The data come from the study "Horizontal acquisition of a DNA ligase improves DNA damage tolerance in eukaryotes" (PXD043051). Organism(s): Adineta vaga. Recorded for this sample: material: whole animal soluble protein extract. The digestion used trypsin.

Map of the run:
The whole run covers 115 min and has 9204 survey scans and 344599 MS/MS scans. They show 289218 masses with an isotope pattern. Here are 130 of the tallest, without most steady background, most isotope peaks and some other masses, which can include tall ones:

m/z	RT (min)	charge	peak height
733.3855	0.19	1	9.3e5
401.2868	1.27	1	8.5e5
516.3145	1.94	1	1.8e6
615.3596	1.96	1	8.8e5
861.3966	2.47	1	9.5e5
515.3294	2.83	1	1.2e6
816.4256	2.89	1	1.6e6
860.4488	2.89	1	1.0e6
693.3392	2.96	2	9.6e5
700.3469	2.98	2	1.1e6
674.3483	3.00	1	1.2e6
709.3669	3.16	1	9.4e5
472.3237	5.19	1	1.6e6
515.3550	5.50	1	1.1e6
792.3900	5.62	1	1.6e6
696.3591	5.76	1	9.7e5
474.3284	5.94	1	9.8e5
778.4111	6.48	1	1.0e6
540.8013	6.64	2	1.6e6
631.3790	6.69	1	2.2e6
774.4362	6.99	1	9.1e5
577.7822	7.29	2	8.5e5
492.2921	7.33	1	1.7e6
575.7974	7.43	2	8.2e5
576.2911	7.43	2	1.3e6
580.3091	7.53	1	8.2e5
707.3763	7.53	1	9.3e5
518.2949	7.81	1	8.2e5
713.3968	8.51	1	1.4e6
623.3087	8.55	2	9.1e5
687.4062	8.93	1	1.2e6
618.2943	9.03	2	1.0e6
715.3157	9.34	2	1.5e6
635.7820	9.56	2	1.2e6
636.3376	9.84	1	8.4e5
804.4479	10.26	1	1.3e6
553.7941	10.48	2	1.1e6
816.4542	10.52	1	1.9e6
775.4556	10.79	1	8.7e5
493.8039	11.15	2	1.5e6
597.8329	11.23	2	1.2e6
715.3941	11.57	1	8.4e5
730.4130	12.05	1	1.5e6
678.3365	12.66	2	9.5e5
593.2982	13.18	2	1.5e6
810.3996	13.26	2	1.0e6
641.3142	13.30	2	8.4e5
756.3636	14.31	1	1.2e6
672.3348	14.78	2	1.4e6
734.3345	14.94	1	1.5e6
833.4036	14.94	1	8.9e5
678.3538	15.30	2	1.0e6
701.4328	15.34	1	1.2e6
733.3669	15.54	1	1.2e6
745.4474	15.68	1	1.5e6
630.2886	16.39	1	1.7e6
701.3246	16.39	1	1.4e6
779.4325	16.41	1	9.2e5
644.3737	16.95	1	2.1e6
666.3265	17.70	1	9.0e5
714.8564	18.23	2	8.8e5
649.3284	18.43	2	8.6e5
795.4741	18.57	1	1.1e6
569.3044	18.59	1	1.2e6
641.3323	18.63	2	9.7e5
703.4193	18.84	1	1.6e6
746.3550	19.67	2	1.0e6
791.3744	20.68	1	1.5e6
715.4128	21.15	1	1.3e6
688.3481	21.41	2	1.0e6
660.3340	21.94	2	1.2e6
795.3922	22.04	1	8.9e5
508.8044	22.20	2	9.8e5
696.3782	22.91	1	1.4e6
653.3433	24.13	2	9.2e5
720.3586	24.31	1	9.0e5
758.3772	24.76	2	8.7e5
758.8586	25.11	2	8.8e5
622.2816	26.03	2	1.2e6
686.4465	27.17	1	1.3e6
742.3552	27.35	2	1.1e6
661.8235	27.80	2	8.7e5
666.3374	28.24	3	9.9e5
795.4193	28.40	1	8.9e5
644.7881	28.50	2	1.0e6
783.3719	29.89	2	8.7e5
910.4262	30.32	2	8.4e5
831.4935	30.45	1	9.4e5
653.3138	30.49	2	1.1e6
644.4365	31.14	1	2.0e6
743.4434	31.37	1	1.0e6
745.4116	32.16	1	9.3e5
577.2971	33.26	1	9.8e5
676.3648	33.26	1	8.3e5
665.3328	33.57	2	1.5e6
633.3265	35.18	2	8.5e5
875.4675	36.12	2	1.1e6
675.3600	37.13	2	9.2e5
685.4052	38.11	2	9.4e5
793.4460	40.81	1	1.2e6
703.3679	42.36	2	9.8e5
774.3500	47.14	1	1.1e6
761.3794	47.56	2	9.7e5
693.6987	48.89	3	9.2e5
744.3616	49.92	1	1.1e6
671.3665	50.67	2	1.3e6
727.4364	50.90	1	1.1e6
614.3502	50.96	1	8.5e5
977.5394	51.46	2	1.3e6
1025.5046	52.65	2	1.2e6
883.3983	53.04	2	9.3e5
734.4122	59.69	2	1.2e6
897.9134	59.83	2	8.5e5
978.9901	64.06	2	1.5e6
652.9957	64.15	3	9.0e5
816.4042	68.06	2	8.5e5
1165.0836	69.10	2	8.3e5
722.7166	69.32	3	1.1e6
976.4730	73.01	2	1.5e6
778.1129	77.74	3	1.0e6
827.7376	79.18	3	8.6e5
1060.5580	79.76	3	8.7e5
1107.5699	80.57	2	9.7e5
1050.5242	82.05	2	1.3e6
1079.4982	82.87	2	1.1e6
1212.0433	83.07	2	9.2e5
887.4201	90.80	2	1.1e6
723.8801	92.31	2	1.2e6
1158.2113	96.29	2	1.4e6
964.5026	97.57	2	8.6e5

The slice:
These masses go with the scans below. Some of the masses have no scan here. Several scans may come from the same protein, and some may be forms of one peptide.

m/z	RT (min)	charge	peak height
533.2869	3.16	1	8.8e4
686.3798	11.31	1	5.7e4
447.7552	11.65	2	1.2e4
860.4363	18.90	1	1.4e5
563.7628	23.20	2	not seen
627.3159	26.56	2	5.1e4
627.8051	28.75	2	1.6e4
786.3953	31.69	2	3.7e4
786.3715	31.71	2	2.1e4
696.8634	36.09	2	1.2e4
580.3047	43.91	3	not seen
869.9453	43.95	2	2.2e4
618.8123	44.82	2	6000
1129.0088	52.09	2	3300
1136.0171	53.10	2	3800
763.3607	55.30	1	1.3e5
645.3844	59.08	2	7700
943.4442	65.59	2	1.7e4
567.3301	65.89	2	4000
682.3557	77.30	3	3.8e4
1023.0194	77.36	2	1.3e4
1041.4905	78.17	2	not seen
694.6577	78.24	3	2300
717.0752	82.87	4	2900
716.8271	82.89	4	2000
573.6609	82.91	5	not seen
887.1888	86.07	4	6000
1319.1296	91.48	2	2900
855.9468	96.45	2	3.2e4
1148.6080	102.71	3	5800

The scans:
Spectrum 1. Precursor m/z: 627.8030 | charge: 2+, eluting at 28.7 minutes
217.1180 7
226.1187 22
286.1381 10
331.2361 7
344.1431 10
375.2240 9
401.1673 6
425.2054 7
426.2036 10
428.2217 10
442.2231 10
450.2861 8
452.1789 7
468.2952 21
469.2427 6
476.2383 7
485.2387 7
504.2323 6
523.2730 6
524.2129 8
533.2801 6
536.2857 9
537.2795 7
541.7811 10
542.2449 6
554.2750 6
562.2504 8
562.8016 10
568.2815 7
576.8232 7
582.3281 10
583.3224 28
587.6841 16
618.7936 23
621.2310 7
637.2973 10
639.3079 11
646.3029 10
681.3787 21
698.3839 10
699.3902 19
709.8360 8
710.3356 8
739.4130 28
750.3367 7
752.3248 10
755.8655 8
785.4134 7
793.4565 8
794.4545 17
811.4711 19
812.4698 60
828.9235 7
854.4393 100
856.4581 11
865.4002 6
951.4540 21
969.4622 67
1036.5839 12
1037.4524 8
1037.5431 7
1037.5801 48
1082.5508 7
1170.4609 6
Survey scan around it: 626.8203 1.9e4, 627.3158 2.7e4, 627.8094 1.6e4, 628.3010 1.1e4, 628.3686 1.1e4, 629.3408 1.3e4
What each peak is: 331.2361 is y3, 468.2952 is y4, 583.3224 is y5, 739.4130 is y7, 854.4393 is y8, 969.4622 is y9, 485.2387 is y9^2, 1082.5508 is y10, 541.7811 is y10^2, 286.1381 is b3, 401.1673 is b4, 1037.4524 is b10, 450.2861 is y4-18, 951.4540 is y9-18, 476.2383 is y9-18^2, 618.7936 is prec-18^2
Proposed peptide: GDLDN(+0.98)GVDHLAK [very high, 99%]

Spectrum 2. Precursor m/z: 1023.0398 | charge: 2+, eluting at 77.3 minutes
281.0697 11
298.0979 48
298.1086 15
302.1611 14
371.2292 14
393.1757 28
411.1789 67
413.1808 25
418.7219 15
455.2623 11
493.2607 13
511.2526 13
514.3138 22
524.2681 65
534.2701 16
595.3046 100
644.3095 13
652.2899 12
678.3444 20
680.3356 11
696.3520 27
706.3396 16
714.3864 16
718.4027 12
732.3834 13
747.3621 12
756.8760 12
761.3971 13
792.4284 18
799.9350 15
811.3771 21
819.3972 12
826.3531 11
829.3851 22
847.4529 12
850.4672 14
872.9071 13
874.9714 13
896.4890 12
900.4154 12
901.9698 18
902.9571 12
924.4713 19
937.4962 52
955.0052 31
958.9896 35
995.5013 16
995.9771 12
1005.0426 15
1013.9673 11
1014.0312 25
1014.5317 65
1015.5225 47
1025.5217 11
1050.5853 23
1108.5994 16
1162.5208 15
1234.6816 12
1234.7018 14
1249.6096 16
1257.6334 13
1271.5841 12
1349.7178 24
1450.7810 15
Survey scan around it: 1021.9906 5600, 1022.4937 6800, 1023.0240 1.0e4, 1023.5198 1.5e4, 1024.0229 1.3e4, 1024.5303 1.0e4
What each peak is: 514.3138 is y4, 937.4962 is y7, 1050.5853 is y8, 1234.7018 is y10, 1349.7178 is y11, 1450.7810 is y12, 761.3971 is y13^2, 298.0979 is b2, 411.1789 is b3, 524.2681 is b4, 595.3046 is b5, 696.3520 is b6, 811.3771 is b7, 924.4713 is b8, 995.5013 is b9, 1108.5994 is b10, 393.1757 is b3-18, 678.3444 is b6-18, 1014.0312 is prec-18^2, 1014.5317 is prec-17^2
Proposed peptide: HC(+57.02)ILATDLALFFENRPK [very high, 99%]

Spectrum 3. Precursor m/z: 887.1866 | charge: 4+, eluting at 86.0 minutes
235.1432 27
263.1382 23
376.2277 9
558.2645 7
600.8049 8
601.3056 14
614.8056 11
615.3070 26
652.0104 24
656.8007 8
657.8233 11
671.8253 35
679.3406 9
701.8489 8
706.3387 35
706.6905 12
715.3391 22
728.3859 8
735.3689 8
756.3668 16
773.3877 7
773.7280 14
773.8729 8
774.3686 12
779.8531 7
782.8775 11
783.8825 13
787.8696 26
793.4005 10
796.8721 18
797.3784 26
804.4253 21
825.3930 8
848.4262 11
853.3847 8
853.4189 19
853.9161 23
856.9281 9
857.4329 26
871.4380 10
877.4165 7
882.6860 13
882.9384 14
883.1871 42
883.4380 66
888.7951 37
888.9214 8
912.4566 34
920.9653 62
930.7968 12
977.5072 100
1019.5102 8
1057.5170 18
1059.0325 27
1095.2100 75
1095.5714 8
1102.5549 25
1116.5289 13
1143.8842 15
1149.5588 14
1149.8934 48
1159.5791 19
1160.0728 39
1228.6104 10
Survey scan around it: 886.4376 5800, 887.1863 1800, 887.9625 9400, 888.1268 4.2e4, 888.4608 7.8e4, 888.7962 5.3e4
What each peak is: 856.9281 is y14^2, 920.9653 is y15^2, 977.5072 is y16^2, 652.0104 is y16^3, 1059.0325 is y17^2, 706.3387 is y17^3, 1102.5549 is y18^2, 735.3689 is y18^3, 1159.5791 is y19^2, 773.3877 is y19^3, 930.7968 is y23^3, 1019.5102 is y25^3, 1057.5170 is y26^3, 1095.2100 is y27^3, 1149.5588 is y28^3, 263.1382 is b2, 376.2277 is b3, 756.3668 is b6, 853.4189 is b7, 558.2645 is b9^2, 1228.6104 is b10, 614.8056 is b10^2, 671.8253 is b11^2, 715.3391 is b12^2, 796.8721 is b13^2, 783.8825 is y13-18^2, 848.4262 is y14-17^2, 912.4566 is y15-17^2, 601.3056 is b5-18, 787.8696 is b13-18^2, 235.1432 is a2, 882.6860 is prec-18^4, 882.9384 is prec-17^4, 773.7280 is y19^3 13C, 797.3784 is b13^2 13C, 883.1871 is prec-17^4 13C, 883.4380 is prec-17^4 13C2, 1149.8934 is y28^3 13C, 1160.0728 is y19^2 13C
Proposed peptide: VYLNEHPDFLNSYIQQNVHSDTIEQWISR [high, 90%]

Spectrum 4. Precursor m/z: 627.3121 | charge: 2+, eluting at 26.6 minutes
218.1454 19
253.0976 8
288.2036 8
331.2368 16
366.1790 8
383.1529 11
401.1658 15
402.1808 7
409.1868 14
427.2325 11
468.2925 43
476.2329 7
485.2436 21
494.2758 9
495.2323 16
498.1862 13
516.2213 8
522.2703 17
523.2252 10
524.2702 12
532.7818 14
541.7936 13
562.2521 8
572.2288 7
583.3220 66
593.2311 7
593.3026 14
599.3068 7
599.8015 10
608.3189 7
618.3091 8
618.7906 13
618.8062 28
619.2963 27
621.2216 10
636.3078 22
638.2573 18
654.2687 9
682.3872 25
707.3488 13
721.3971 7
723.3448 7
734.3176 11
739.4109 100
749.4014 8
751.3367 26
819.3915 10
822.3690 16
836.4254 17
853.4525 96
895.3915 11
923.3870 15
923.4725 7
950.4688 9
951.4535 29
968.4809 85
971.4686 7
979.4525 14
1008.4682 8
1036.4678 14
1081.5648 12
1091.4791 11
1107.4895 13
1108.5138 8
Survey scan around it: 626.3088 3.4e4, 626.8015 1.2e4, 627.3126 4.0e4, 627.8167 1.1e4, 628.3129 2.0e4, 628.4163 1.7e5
Against scan 1, the neutral mass is about 0.98 Da lighter. Recurring here: scan 1's b4, y3, y4, y5 and y7. Shifted by that mass: scan 1's b10 to 1036.4678, y8 to 853.4525, y9 to 968.4809, y10 to 1081.5648.
What each peak is: 331.2368 is y3, 468.2925 is y4, 583.3220 is y5, 682.3872 is y6, 739.4109 is y7, 853.4525 is y8, 427.2325 is y8^2, 968.4809 is y9, 1081.5648 is y10, 401.1658 is b4, 572.2288 is b6, 923.3870 is b9, 1036.4678 is b10, 721.3971 is y7-18, 836.4254 is y8-17, 950.4688 is y9-18, 951.4535 is y9-17, 476.2329 is y9-17^2, 383.1529 is b4-18, 498.1862 is b5-17, 654.2687 is b7-17, 895.3915 is a9, 1008.4682 is a10, 618.3091 is prec-18^2, 618.7906 is prec-17^2, 366.1790 is int DHL
Proposed peptide: GDLDNGVDHLAK [very high, 99%]

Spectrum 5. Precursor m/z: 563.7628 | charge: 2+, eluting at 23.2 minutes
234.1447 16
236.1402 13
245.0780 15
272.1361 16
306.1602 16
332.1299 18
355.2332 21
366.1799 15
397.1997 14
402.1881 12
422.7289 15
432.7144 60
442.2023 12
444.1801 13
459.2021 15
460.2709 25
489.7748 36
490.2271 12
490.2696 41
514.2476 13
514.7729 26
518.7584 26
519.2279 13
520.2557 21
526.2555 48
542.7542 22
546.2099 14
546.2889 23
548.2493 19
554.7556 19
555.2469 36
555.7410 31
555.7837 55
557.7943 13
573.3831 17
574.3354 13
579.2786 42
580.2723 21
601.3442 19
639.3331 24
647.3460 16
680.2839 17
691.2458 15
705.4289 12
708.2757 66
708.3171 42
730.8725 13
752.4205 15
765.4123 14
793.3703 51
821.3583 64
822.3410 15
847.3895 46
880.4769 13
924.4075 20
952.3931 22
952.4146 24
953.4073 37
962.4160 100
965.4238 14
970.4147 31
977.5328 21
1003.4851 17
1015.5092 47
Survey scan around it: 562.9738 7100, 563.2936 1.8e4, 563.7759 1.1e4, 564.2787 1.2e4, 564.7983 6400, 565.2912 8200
What each peak is: 306.1602 is y2, 579.2786 is y4, 708.3171 is y5, 432.7144 is y6^2, 490.2271 is y7^2, 548.2493 is b4, 708.2757 is b5, 821.3583 is b6, 952.3931 is b7, 847.3895 is y6-17, 962.4160 is y7-17, 691.2458 is b5-17, 520.2557 is a4, 680.2839 is a5, 793.3703 is a6, 924.4075 is a7, 554.7556 is prec-18^2, 555.2469 is prec-17^2
Proposed peptide: FDREC(+57.02)LMR [very high, 99%]

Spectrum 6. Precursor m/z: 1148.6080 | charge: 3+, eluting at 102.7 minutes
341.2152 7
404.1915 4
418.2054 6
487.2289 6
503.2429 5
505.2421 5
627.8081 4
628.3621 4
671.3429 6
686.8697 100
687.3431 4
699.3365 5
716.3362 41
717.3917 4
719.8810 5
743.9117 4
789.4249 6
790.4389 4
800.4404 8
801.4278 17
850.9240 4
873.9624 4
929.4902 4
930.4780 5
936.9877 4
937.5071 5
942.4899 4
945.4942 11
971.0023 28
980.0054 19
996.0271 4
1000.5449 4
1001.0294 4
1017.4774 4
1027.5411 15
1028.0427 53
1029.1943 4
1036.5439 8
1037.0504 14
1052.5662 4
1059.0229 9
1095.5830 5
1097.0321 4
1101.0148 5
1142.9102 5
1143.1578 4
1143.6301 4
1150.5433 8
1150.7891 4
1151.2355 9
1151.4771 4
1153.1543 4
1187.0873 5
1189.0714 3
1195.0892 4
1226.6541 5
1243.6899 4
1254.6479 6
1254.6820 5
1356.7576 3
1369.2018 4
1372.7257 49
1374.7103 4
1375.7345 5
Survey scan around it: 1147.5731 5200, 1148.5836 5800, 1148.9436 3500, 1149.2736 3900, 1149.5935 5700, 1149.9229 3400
What each peak is: 789.4249 is y6, 1372.7257 is y11, 686.8697 is y11^2, 1095.5830 is y18^2, 341.2152 is b4, 716.3362 is b7, 1254.6479 is b12, 1226.6541 is a12, 404.1915 is int FQQ, 505.2421 is int FQQT
Proposed peptide: AVAVC(+57.02)SQPQSLLSLFQQTLPPELFQEIIMR [low, 60%]

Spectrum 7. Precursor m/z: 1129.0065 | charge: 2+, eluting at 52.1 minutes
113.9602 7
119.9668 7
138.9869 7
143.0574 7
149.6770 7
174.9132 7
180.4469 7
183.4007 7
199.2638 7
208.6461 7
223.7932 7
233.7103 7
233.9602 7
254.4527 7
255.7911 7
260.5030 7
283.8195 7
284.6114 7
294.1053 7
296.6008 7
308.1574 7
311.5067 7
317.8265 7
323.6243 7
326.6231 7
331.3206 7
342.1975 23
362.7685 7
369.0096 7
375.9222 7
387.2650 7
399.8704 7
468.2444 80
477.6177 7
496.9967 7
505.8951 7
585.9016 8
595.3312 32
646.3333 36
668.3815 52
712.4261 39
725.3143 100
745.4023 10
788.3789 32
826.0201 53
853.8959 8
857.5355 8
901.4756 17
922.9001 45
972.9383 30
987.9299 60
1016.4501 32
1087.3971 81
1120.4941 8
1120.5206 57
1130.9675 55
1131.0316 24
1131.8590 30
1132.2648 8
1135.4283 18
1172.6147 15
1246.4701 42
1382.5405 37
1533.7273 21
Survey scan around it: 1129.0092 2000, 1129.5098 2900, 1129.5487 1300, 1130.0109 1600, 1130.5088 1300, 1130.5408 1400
What each peak is: 725.3143 is y5, 1087.3971 is y8, 1382.5405 is y11, 922.9001 is y15^2, 712.4261 is b7, 1120.4941 is prec-17^2
Proposed peptide: VALEVLSYHASC(+57.02)SDEEYER [high, 90%]

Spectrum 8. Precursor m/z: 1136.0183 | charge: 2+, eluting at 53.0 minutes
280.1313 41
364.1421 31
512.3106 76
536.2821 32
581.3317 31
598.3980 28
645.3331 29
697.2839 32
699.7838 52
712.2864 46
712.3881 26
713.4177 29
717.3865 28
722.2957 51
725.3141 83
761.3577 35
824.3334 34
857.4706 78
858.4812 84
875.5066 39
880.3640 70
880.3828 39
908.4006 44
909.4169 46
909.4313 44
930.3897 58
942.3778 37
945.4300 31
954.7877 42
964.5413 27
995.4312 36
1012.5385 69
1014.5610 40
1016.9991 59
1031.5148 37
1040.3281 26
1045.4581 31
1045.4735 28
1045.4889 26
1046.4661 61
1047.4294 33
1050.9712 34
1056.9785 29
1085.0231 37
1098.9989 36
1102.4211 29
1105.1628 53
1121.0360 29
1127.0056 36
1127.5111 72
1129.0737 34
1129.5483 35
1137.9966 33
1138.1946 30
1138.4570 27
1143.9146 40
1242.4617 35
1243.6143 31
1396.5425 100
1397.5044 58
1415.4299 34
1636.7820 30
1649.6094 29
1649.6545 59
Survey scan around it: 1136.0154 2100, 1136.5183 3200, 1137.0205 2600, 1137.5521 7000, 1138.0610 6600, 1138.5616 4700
What each peak is: 725.3141 is y5, 1396.5425 is y11, 880.3640 is y14^2, 1050.9712 is y17^2, 512.3106 is b5, 1012.5385 is b9, 1242.4617 is y10-17, 857.4706 is b8-18, 1127.0056 is prec-18^2, 1127.5111 is prec-17^2, 858.4812 is b8-18 13C
Proposed peptide: VAIEVLSYHASC(+57.02)TDEEYER [low, 45%] or VALEVLSYHASC(+57.02)TDEEYER [low, 45%]
The I/L forms fit the peaks equally well.

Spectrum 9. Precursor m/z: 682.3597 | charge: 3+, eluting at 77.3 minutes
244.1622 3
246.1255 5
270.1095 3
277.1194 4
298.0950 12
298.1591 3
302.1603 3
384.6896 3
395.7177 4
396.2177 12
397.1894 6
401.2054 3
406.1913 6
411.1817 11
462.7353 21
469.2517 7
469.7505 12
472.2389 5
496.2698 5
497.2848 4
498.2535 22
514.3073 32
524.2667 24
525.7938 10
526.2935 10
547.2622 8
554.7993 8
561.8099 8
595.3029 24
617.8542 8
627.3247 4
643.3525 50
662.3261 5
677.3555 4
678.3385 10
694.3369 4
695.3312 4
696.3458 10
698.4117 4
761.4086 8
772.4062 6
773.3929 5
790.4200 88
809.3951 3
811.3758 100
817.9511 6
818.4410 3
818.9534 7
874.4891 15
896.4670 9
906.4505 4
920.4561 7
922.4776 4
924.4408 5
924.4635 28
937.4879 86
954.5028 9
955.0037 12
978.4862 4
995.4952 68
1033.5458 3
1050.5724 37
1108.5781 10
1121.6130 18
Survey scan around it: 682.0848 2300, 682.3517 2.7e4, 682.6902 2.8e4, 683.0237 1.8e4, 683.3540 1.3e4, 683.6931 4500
The same neutral mass as scan 2, in a different charge state and at about the same time. Shared peaks include that scan's b7, b8, b9, b10, y4, y7, y8 and y13^2.
What each peak is: 244.1622 is y2, 514.3073 is y4, 643.3525 is y5, 790.4200 is y6, 395.7177 is y6^2, 937.4879 is y7, 469.2517 is y7^2, 1050.5724 is y8, 525.7938 is y8^2, 1121.6130 is y9, 617.8542 is y10^2, 761.4086 is y13^2, 817.9511 is y14^2, 874.4891 is y15^2, 954.5028 is y16^2, 298.0950 is b2, 411.1817 is b3, 524.2667 is b4, 595.3029 is b5, 298.1591 is b5^2, 696.3458 is b6, 811.3758 is b7, 406.1913 is b7^2, 924.4635 is b8, 462.7353 is b8^2, 995.4952 is b9, 498.2535 is b9^2, 1108.5781 is b10, 554.7993 is b10^2, 497.2848 is y4-17, 772.4062 is y6-18, 773.3929 is y6-17, 920.4561 is y7-17, 1033.5458 is y8-17, 678.3385 is b6-18, 397.1894 is b7-18^2, 906.4505 is b8-18, 496.2698 is a4, 896.4670 is a8, 277.1194 is int FE, 401.2054 is int LATD, 547.2622 is int FENR, 526.2935 is y8^2 13C, 955.0037 is y16^2 13C
Proposed peptide: HC(+57.02)ILATDLALFFENRPK [very high, 99%]

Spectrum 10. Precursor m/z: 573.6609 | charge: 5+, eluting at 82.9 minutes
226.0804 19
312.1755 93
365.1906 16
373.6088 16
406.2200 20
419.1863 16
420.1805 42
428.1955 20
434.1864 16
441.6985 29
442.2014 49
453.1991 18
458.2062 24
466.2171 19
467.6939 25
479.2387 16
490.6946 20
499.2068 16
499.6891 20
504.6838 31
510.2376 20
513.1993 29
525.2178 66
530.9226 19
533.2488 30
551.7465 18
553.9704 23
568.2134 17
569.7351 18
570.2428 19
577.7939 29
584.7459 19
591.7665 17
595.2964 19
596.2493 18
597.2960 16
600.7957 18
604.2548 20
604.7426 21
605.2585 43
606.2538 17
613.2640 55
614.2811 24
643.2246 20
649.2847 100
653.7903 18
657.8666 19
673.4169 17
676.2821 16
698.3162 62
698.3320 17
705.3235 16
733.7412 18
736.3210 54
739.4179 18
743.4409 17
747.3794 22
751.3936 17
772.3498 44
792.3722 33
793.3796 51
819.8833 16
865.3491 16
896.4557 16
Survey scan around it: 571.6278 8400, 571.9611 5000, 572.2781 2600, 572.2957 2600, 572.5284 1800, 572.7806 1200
What each peak is: 312.1755 is y2, 792.3722 is y6, 533.2488 is y8^2, 613.2640 is y9^2, 698.3162 is y11^2, 525.2178 is b4, 736.3210 is b6, 865.3491 is b7, 513.1993 is b8^2, 569.7351 is b9^2, 605.2585 is b10^2, 467.6939 is y7-18^2, 604.7426 is y9-17^2, 819.8833 is y13-17^2, 420.1805 is b3-18, 604.2548 is b5-18, 504.6838 is b8-17^2, 596.2493 is b10-18^2
Proposed peptide: HHYSPNEC(+57.02)IALFVAC(+57.02)LC(+57.02)HDLDHR [very high, 99%]

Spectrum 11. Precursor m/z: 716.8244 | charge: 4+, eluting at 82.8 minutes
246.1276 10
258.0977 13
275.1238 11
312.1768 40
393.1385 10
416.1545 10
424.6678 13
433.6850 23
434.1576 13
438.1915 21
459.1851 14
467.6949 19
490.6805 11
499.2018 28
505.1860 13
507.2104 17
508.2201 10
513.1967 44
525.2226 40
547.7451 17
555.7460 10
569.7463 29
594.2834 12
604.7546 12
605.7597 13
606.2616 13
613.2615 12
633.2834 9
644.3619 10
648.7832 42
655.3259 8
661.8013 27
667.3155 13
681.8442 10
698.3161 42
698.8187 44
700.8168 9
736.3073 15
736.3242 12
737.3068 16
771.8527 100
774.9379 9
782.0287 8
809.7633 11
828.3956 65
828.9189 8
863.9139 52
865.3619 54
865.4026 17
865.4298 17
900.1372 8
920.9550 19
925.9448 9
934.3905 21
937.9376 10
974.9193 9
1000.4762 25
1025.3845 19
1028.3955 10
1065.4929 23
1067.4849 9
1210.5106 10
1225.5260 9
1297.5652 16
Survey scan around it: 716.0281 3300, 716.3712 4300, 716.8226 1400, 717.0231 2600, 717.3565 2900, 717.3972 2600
Same neutral mass as scan 10, at another charge and at about the same time. Recurring here: scan 10's b4, b6, b7, b8^2, b9^2, y2, y9^2 and y11^2.
What each peak is: 312.1768 is y2, 655.3259 is y5, 1065.4929 is y8, 1225.5260 is y9, 613.2615 is y9^2, 648.7832 is y10^2, 698.3161 is y11^2, 771.8527 is y12^2, 828.3956 is y13^2, 863.9139 is y14^2, 1000.4762 is y16^2, 667.3155 is y16^3, 275.1238 is b2, 438.1915 is b3, 525.2226 is b4, 736.3242 is b6, 865.3619 is b7, 1025.3845 is b8, 513.1967 is b8^2, 569.7463 is b9^2, 661.8013 is b11^2, 934.3905 is y7-18, 467.6949 is y7-18^2, 604.7546 is y9-17^2, 507.2104 is b4-18, 424.6678 is b7-17^2, 698.8187 is y11^2 13C
Proposed peptide: HHYSPNEC(+57.02)IALFVAC(+57.02)LC(+57.02)HDLDHR [very high, 99%]

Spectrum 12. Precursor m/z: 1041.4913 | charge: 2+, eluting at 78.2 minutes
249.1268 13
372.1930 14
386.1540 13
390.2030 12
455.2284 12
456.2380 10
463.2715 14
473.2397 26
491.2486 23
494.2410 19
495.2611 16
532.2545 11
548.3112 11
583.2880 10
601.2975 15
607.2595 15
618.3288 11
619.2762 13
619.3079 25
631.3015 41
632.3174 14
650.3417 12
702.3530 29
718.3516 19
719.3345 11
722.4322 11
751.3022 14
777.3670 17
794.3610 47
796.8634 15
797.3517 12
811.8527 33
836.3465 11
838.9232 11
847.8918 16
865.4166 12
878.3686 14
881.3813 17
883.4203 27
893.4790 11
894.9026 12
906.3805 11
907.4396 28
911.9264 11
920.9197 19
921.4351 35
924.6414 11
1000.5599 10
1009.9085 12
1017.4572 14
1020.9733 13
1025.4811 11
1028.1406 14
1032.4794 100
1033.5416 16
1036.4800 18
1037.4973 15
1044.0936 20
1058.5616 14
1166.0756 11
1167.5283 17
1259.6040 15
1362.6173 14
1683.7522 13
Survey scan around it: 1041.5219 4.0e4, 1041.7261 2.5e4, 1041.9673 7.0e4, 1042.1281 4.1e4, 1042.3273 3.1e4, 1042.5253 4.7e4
What each peak is: 494.2410 is y4, 631.3015 is y5, 794.3610 is y6, 907.4396 is y7, 1036.4800 is y8, 1362.6173 is y10, 390.2030 is b3, 491.2486 is b4, 619.3079 is b5, 883.4203 is b7, 372.1930 is b3-18, 473.2397 is b4-18, 601.2975 is b5-18, 702.3530 is b6-18, 865.4166 is b7-18, 894.9026 is b14-18^2, 1032.4794 is prec-18^2
Proposed peptide: ELFTQTYYELYHSMTR [very high, 99%]

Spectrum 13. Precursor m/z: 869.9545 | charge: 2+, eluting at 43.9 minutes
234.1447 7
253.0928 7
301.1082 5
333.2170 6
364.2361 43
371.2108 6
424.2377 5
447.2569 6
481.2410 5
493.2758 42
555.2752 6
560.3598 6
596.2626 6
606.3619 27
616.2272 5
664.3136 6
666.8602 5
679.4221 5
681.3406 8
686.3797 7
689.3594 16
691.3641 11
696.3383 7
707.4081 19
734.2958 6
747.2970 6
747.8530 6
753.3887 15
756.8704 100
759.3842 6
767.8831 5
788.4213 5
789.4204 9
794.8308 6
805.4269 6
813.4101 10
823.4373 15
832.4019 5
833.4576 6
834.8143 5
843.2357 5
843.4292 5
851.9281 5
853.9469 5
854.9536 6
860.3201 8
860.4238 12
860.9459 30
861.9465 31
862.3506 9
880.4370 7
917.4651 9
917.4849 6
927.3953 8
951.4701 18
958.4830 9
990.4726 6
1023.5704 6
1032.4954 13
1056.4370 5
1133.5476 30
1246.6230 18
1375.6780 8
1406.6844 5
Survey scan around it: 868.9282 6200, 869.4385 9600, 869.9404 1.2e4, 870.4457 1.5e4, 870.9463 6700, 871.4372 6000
What each peak is: 234.1447 is y2, 333.2170 is y3, 447.2569 is y4, 689.3594 is y6, 788.4213 is y7, 917.4651 is y8, 1032.4954 is y9, 1133.5476 is y10, 1246.6230 is y11, 1375.6780 is y12, 756.8704 is y13^2, 813.4101 is y14^2, 364.2361 is b3, 493.2758 is b4, 606.3619 is b5, 707.4081 is b6, 951.4701 is b8, 1406.6844 is b12, 753.3887 is b13^2, 747.8530 is y13-18^2, 860.9459 is prec-18^2, 481.2410 is int HELT
Proposed peptide: LLHELTDEVNQNVSK [very high, 99%]

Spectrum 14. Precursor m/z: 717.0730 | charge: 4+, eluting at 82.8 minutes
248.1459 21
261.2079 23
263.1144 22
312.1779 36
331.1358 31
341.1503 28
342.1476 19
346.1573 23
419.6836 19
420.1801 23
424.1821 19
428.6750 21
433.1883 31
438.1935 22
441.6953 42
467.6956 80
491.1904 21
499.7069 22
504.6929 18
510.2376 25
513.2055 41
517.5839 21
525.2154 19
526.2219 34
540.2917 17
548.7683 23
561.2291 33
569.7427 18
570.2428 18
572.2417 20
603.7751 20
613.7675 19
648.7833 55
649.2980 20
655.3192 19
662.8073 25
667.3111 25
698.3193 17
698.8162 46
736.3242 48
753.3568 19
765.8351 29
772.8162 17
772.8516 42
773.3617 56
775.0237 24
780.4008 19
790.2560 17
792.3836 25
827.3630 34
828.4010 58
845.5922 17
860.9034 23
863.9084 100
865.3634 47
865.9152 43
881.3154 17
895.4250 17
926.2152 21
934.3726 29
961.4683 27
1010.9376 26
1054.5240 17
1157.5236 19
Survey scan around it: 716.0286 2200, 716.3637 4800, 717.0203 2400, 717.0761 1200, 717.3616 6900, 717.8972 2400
What each peak is: 312.1779 is y2, 540.2917 is y4, 655.3192 is y5, 792.3836 is y6, 648.7833 is y10^2, 698.3193 is y11^2, 828.4010 is y13^2, 863.9084 is y14^2, 667.3111 is y16^3, 438.1935 is b3, 525.2154 is b4, 263.1144 is b4^2, 736.3242 is b6, 865.3634 is b7, 433.1883 is b7^2, 513.2055 is b8^2, 569.7427 is b9^2, 467.6956 is y7-18^2, 420.1801 is b3-18, 424.1821 is b7-18^2, 504.6929 is b8-17^2, 561.2291 is b9-17^2, 341.1503 is int PNE, 526.2219 is b4 13C, 570.2428 is b9^2 13C, 698.8162 is y11^2 13C
Proposed peptide: HHYSPNEC(+57.02)IALFVAC(+57.02)LC(+57.02)HDLDHR with an M+1 precursor [very high, 99%]

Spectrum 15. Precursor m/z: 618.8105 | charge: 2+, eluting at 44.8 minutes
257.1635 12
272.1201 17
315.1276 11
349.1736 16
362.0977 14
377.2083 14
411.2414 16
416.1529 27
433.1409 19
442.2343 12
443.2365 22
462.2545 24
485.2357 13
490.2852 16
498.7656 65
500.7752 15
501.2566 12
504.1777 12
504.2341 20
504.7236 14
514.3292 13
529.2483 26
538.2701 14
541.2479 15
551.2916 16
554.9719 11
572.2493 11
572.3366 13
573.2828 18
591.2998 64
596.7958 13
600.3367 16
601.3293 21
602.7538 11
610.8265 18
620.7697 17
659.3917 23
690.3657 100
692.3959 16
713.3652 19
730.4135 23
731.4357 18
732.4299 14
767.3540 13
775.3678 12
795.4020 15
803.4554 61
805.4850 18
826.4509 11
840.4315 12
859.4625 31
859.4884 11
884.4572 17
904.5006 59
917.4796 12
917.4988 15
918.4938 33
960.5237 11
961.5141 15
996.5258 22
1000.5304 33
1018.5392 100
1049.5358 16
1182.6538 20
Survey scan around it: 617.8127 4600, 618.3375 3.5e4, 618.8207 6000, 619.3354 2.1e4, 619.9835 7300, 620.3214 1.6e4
What each peak is: 349.1736 is y3, 462.2545 is y4, 591.2998 is y5, 690.3657 is y6, 803.4554 is y7, 904.5006 is y8, 1018.5392 is y9, 775.3678 is b7, 573.2828 is y5-18, 1000.5304 is y9-18, 500.7752 is y9-18^2, 501.2566 is y9-17^2, 416.1529 is b4-18, 529.2483 is b5-18
Proposed peptide: SMNTLVELSDK [very high, 99%]

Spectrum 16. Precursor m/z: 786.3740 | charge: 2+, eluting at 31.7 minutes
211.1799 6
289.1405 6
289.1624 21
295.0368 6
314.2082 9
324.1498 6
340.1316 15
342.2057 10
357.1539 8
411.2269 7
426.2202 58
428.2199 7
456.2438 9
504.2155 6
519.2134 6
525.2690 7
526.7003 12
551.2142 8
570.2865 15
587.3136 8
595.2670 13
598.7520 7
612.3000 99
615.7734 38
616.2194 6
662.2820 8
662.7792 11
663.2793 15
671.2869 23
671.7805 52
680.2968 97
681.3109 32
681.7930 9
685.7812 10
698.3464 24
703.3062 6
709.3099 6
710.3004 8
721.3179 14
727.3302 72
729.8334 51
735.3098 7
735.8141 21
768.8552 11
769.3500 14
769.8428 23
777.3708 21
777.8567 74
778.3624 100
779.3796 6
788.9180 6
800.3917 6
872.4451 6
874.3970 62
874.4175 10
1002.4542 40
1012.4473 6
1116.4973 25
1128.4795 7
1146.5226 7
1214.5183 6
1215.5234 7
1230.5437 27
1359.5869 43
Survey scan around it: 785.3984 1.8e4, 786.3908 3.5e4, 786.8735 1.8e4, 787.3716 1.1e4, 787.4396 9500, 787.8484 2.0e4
What each peak is: no ion series assigned
Proposed peptide: unassigned

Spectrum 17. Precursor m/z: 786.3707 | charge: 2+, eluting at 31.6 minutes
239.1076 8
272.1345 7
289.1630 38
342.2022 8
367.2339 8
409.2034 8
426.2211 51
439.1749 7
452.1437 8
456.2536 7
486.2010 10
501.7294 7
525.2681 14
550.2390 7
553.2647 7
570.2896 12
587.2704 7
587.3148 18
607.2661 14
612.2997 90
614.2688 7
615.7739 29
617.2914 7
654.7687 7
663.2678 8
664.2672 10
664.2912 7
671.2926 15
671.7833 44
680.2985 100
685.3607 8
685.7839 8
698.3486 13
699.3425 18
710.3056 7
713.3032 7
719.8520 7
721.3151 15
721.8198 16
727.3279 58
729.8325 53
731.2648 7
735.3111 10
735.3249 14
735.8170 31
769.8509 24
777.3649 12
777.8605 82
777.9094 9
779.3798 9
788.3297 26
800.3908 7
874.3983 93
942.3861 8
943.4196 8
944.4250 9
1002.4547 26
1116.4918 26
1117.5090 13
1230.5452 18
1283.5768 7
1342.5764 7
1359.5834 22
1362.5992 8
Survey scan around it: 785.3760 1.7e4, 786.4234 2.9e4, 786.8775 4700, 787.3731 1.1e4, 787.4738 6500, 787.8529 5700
What each peak is: no ion series assigned
Proposed peptide: none found

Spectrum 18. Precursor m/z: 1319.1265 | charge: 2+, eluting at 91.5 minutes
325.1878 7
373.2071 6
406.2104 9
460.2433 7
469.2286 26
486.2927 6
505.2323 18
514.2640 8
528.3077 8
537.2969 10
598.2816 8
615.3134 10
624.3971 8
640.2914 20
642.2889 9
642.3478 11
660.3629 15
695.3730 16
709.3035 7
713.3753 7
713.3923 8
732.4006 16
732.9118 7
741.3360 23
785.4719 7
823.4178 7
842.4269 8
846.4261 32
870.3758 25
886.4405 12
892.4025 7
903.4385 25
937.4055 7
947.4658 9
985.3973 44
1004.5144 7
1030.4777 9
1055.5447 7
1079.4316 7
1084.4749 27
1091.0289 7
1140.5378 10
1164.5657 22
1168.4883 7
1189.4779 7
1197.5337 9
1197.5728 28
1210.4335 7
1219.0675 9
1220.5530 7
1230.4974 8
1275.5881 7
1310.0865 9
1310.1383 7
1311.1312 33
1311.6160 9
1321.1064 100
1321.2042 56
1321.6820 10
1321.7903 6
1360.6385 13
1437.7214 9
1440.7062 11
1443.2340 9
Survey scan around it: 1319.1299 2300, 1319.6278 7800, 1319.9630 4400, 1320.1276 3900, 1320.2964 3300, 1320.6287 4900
What each peak is: 640.2914 is y5, 741.3360 is y6, 870.3758 is y7, 1084.4749 is y9, 1197.5728 is y10, 1360.6385 is y11, 1219.0675 is y22^2, 373.2071 is b4, 660.3629 is b7, 846.4261 is b9, 903.4385 is b10, 1164.5657 is b12, 1440.7062 is b14, 642.3478 is b7-18, 713.3753 is b8-18, 1310.1383 is prec-18^2
Proposed peptide: SIATTVSADGFNLYLVDETDTNLR + a sodium ion in place of a proton (+21.982 Da) (site open) [high, 90%]

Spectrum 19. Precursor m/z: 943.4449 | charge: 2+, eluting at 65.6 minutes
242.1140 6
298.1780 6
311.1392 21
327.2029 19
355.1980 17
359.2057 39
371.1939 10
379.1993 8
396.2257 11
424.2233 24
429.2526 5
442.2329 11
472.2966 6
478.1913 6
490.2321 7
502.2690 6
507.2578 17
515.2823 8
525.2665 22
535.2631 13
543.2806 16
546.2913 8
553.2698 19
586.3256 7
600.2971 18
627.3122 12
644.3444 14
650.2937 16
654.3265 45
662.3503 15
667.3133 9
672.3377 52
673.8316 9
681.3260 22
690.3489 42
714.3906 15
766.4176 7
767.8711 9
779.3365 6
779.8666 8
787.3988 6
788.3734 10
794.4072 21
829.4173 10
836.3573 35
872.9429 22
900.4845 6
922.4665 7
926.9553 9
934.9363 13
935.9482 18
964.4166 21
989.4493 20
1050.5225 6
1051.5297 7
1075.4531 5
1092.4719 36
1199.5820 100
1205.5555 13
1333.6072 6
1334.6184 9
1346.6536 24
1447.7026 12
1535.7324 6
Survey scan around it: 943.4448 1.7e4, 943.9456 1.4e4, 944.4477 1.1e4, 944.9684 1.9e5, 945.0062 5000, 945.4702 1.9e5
What each peak is: 535.2631 is y4, 650.2937 is y5, 779.3365 is y6, 836.3573 is y7, 964.4166 is y8, 1092.4719 is y9, 1205.5555 is y10, 1333.6072 is y11, 667.3133 is y11^2, 788.3734 is y13^2, 311.1392 is b2, 424.2233 is b3, 553.2698 is b4, 681.3260 is b5, 794.4072 is b6, 922.4665 is b7, 1050.5225 is b8, 1075.4531 is y9-17, 779.8666 is y13-17^2, 396.2257 is a3, 766.4176 is a6, 934.9363 is prec-17^2, 371.1939 is int LEQ, 1051.5297 is b8 13C, 1334.6184 is y11 13C
Proposed peptide: YFLEQIQQGEDC(+57.02)LSR [very high, 99%]

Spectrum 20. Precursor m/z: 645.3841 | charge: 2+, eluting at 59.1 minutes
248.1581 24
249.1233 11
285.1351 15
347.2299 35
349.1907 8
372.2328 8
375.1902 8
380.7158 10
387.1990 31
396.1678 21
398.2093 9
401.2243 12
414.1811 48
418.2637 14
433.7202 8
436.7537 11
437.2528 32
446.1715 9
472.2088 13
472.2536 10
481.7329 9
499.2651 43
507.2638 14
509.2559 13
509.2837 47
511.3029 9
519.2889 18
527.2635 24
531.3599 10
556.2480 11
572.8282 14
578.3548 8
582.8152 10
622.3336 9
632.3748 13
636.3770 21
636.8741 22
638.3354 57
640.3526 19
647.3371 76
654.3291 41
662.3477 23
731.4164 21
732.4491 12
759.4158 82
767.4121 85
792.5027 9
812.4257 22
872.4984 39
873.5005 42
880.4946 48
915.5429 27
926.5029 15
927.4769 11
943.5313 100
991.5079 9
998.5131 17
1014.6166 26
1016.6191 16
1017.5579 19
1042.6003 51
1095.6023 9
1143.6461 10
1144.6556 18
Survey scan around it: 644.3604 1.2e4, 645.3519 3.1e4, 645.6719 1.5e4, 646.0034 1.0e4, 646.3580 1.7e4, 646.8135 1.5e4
What each peak is: 248.1581 is y2, 347.2299 is y3, 418.2637 is y4, 531.3599 is y5, 499.2651 is b4, 759.4158 is b6, 872.4984 is b7, 436.7537 is b7^2, 943.5313 is b8, 1042.6003 is b9, 1143.6461 is b10, 926.5029 is b8-17, 731.4164 is a6, 915.5429 is a8, 636.3770 is prec-18^2, 636.8741 is prec-17^2, 873.5005 is b7 13C
Proposed peptide: RLNDFLLAVTK [very high, 99%]

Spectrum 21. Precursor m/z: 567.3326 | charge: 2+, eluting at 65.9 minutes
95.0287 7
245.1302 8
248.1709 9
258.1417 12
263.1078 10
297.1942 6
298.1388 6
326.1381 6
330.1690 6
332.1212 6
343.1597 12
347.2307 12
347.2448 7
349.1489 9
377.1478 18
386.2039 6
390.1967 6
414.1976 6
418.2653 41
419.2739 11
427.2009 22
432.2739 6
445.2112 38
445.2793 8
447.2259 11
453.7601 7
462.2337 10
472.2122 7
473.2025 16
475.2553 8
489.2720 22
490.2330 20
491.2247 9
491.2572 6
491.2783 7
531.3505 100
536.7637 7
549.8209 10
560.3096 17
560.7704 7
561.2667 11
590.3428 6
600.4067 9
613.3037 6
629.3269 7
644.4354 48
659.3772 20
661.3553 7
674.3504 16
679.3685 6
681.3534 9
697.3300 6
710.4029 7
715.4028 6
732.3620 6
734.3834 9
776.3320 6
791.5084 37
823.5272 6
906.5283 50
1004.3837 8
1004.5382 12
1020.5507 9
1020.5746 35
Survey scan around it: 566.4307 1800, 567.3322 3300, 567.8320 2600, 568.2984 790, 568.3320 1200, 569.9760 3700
Compared with scan 20, the neutral mass is about 156.10 Da lighter. Shared peaks include scan 20's y3, y4 and y5. Moved by the same mass: scan 20's b4 to 343.1597 (b3 here).
What each peak is: 347.2307 is y3, 418.2653 is y4, 531.3505 is y5, 644.4354 is y6, 791.5084 is y7, 906.5283 is y8, 453.7601 is y8^2, 1020.5746 is y9, 343.1597 is b3, 490.2330 is b4, 326.1381 is b3-17, 472.2122 is b4-18, 473.2025 is b4-17, 462.2337 is a4, 377.1478 is int NDF, 445.2793 is int FLLA, 489.2720 is int DFLL
Proposed peptide: LNDFLLAVTK [high, 95%]

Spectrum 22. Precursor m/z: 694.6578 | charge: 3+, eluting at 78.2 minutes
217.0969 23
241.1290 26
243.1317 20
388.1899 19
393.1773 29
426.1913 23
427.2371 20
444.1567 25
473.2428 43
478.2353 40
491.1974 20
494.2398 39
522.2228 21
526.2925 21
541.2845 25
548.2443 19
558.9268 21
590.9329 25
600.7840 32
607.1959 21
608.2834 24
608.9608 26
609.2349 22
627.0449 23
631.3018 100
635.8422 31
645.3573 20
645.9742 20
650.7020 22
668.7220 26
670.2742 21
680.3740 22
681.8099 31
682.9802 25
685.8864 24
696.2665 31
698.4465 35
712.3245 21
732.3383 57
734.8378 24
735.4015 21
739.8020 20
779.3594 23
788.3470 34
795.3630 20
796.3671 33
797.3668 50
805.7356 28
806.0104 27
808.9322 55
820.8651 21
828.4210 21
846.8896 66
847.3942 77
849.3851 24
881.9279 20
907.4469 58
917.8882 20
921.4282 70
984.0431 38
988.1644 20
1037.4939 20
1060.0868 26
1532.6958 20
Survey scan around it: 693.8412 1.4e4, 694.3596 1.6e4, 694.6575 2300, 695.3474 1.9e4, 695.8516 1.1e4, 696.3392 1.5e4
The same neutral mass as scan 12, at another charge and at about the same time. Shared peaks include scan 12's y4, y5 and y7.
What each peak is: 494.2398 is y4, 631.3018 is y5, 907.4469 is y7, 681.8099 is y10^2, 732.3383 is y11^2, 796.3671 is y12^2, 846.8896 is y13^2, 243.1317 is b2, 473.2428 is b4-18, 393.1773 is int QTY, 847.3942 is y13^2 13C
Proposed peptide: ELFTQTYYELYHSMTR [very high, 99%]

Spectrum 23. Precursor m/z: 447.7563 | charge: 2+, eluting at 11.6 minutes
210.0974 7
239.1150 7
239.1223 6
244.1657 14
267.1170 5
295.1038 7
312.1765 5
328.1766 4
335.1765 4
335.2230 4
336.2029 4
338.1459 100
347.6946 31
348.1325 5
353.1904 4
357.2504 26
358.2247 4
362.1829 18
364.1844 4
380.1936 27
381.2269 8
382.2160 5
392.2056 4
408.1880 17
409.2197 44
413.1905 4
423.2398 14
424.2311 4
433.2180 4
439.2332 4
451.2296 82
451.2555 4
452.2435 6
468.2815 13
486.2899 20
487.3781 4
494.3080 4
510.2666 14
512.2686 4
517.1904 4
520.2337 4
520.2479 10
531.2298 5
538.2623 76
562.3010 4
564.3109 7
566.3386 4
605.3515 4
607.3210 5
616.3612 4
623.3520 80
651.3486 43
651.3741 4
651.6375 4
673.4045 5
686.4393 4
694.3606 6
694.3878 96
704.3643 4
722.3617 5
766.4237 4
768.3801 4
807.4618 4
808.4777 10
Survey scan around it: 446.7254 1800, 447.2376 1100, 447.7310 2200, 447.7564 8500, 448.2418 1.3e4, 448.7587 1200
What each peak is: 244.1657 is y2, 357.2504 is y3, 486.2899 is y4, 623.3520 is y5, 312.1765 is y5^2, 694.3878 is y6, 347.6946 is y6^2, 409.2197 is b4, 538.2623 is b5, 651.3486 is b6, 468.2815 is y4-18, 520.2479 is b5-18, 381.2269 is a4, 510.2666 is a5, 338.1459 is int AHE, 362.1829 is int HEL-18, 380.1936 is int HEL, 451.2296 is int LAHE
Proposed peptide: SLAHELPK [high, 95%]

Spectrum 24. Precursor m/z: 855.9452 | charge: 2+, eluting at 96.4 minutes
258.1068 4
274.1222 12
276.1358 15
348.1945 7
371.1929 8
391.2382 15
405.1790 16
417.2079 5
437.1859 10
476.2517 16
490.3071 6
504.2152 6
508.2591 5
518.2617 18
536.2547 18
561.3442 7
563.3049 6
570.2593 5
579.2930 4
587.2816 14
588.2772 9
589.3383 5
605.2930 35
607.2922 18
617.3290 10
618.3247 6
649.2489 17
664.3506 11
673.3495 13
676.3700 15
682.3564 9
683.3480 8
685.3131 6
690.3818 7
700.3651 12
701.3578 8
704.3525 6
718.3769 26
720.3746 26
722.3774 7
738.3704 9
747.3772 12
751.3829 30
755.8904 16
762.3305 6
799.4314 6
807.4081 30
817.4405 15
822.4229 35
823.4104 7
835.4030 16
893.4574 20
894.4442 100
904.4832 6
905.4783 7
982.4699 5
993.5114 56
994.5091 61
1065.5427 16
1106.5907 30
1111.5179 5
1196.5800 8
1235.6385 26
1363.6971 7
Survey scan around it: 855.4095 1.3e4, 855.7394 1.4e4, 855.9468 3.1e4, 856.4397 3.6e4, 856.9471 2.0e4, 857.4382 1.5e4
What each peak is: 391.2382 is y3, 490.3071 is y4, 561.3442 is y5, 676.3700 is y6, 807.4081 is y7, 894.4442 is y8, 993.5114 is y9, 1106.5907 is y10, 1235.6385 is y11, 618.3247 is y11^2, 1363.6971 is y12, 682.3564 is y12^2, 755.8904 is y13^2, 348.1945 is b3, 476.2517 is b4, 605.2930 is b5, 718.3769 is b6, 817.4405 is b7, 904.4832 is b8, 673.3495 is y12-18^2, 747.3772 is y13-17^2, 587.2816 is b5-18, 700.3651 is b6-18, 701.3578 is b6-17, 799.4314 is b7-18, 690.3818 is a6, 258.1068 is int QE, 276.1358 is int FQ, 371.1929 is int QEL, 405.1790 is int FQE, 518.2617 is int IFQE, 905.4783 is b8 13C
Proposed peptide: SIFQELVSMDAVMLK [very high, 99%]
Further peaks fit a co-eluting peptide: LC(+57.02)YVALDFEQEMATAASTSSLEK, 3+, precursor 855.40. Ions: 274.1222 is b2, 437.1859 is b3, 536.2547 is b4, 563.3049 is y5, 607.2922 is b5, 664.3506 is y6, 720.3746 is b6, 751.3829 is y7, 822.4229 is y8, 835.4030 is b7, 893.4574 is y9, 982.4699 is b8, 994.5091 is y10, 1065.5427 is y11, 1111.5179 is b9, 1196.5800 is y12

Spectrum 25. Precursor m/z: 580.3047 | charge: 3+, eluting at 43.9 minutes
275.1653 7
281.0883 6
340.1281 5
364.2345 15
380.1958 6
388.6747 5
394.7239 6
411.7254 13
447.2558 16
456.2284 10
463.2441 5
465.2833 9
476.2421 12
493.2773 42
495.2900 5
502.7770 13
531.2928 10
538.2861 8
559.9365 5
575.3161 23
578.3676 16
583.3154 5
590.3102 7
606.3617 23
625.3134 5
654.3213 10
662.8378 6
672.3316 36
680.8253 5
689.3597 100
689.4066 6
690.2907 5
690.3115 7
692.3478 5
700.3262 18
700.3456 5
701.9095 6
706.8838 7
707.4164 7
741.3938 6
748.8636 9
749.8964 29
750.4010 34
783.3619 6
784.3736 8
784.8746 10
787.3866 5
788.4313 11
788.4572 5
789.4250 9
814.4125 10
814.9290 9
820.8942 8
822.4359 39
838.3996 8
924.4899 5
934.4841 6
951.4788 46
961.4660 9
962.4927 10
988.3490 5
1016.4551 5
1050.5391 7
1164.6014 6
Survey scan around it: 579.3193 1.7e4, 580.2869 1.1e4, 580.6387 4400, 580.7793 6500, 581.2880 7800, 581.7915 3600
Same neutral mass as scan 13, in a different charge state and at about the same time. Shared peaks include that scan's b3, b4, b5, b6, b8, y4, y6 and y7.
What each peak is: 447.2558 is y4, 575.3161 is y5, 689.3597 is y6, 788.4313 is y7, 364.2345 is b3, 493.2773 is b4, 606.3617 is b5, 707.4164 is b6, 822.4359 is b7, 411.7254 is b7^2, 951.4788 is b8, 476.2421 is b8^2, 1050.5391 is b9, 1164.6014 is b10, 672.3316 is y6-17, 689.4066 is b6-18, 465.2833 is a4, 578.3676 is a5, 380.1958 is int LHE
Proposed peptide: LLHELTDEVNQNVSK [very high, 99%]

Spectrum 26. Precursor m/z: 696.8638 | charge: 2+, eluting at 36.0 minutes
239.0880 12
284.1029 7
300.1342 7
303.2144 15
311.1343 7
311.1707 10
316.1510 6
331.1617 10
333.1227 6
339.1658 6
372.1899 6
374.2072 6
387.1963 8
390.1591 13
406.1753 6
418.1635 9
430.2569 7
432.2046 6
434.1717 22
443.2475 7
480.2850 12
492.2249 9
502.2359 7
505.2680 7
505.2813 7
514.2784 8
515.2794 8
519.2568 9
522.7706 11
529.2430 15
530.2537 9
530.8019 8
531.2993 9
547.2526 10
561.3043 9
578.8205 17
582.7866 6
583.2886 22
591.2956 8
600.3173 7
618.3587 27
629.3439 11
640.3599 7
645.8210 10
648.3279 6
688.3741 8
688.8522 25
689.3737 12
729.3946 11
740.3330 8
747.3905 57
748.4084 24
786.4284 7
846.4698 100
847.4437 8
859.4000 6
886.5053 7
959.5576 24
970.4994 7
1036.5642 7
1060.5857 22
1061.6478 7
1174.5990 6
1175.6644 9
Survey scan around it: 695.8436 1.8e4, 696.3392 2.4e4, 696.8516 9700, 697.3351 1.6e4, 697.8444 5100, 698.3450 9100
Compared with scan 15, this peptide measures about 156.11 Da heavier. Moved by the same mass: scan 15's y3 to 505.2680 (y4 here), y4 to 618.3587 (y5 here), y5 to 747.3905 (y6 here), y6 to 846.4698 (y7 here), y7 to 959.5576 (y8 here).
What each peak is: 303.2144 is y2, 505.2680 is y4, 618.3587 is y5, 747.3905 is y6, 374.2072 is y6^2, 846.4698 is y7, 959.5576 is y8, 480.2850 is y8^2, 1060.5857 is y9, 530.8019 is y9^2, 333.1227 is b3, 434.1717 is b4, 547.2526 is b5, 729.3946 is y6-18, 578.8205 is y10-18^2, 529.2430 is b5-18, 406.1753 is a4, 519.2568 is a5, 316.1510 is int LSD, 331.1617 is int SDK, 443.2475 is int TLVE, 531.2993 is y9^2 13C
Proposed peptide: SMNTLVELSDKR [very high, 99%]

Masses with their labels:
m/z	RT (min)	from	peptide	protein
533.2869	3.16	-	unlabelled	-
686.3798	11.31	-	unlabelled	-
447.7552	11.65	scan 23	SLAHELPK	Phosphodiesterase (A0A815DQU0)
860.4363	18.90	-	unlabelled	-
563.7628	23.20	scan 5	FDREC(+57.02)LMR	Phosphodiesterase (A0A815DQU0)
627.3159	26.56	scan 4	GDLDNGVDHLAK	Mitochondrial import receptor subunit TOM20-like protein (A0A815R8Z5)
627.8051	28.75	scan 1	GDLDN(+0.98)GVDHLAK	Mitochondrial import receptor subunit TOM20-like protein (A0A815R8Z5)
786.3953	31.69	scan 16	unlabelled	-
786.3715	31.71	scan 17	unlabelled	-
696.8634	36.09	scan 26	SMNTLVELSDKR	Phosphodiesterase (A0A815DQU0)
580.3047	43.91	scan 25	LLHELTDEVNQNVSK	Phosphodiesterase (A0A815DQU0)
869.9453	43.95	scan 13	LLHELTDEVNQNVSK	Phosphodiesterase (A0A815DQU0)
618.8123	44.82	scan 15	SMNTLVELSDK	Phosphodiesterase (A0A815DQU0)
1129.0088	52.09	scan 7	VALEVLSYHASC(+57.02)SDEEYER	Phosphodiesterase (A0A815DQU0)
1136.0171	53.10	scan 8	VAIEVLSYHASC(+57.02)TDEEYER (I or L uncertain)	a variant or close relative of Phosphodiesterase (A0A815DQU0)
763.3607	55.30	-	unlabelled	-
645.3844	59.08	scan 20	RLNDFLLAVTK	Phosphodiesterase (A0A815DQU0)
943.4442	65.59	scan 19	YFLEQIQQGEDC(+57.02)LSR	Mitochondrial import receptor subunit TOM20-like protein (A0A815R8Z5)
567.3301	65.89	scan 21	LNDFLLAVTK	Phosphodiesterase (A0A815DQU0)
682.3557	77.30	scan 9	HC(+57.02)ILATDLALFFENRPK	a variant or close relative of Phosphodiesterase (A0A815DQU0)
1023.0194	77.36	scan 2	HC(+57.02)ILATDLALFFENRPK	a variant or close relative of Phosphodiesterase (A0A815DQU0)
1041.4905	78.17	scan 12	ELFTQTYYELYHSMTR	Phosphodiesterase (A0A815DQU0)
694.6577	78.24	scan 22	ELFTQTYYELYHSMTR	Phosphodiesterase (A0A815DQU0)
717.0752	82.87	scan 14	HHYSPNEC(+57.02)IALFVAC(+57.02)LC(+57.02)HDLDHR with an M+1 precursor	a variant or close relative of Phosphodiesterase (A0A815DQU0)
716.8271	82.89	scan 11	HHYSPNEC(+57.02)IALFVAC(+57.02)LC(+57.02)HDLDHR	a variant or close relative of Phosphodiesterase (A0A815DQU0)
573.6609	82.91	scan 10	HHYSPNEC(+57.02)IALFVAC(+57.02)LC(+57.02)HDLDHR	a variant or close relative of Phosphodiesterase (A0A815DQU0)
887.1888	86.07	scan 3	VYLNEHPDFLNSYIQQNVHSDTIEQWISR	a variant or close relative of Phosphodiesterase (A0A815DQU0)
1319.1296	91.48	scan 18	SIATTVSADGFNLYLVDETDTNLR and a sodium ion in place of a proton (+21.982 Da), position not fixed by the fragments	Phosphodiesterase (A0A815DQU0)
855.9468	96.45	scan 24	SIFQELVSMDAVMLK	Phosphodiesterase (A0A815DQU0)
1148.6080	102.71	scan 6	AVAVC(+57.02)SQPQSLLSLFQQTLPPELFQEIIMR (uncertain)	Mitochondrial import receptor subunit TOM20-like protein (A0A815R8Z5), if the peptide is right

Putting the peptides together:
- Scans 1, 4 and 19: 2 peptides of Mitochondrial import receptor subunit TOM20-like protein (XAT740_LOCUS38149, A0A815R8Z5, Adineta ricciae). These scans cover residues 74-100 of its 158 residues. Scan 6 may belong here too.
- Scans 2, 3, 5, 7, 8, 9, 10, 11, 12, 13, 14, 15, 18, 20, 21, 22, 23, 24, 25 and 26: 15 peptides of Phosphodiesterase (EDS130_LOCUS30394, A0A815DQU0, Adineta ricciae) or of its close relatives.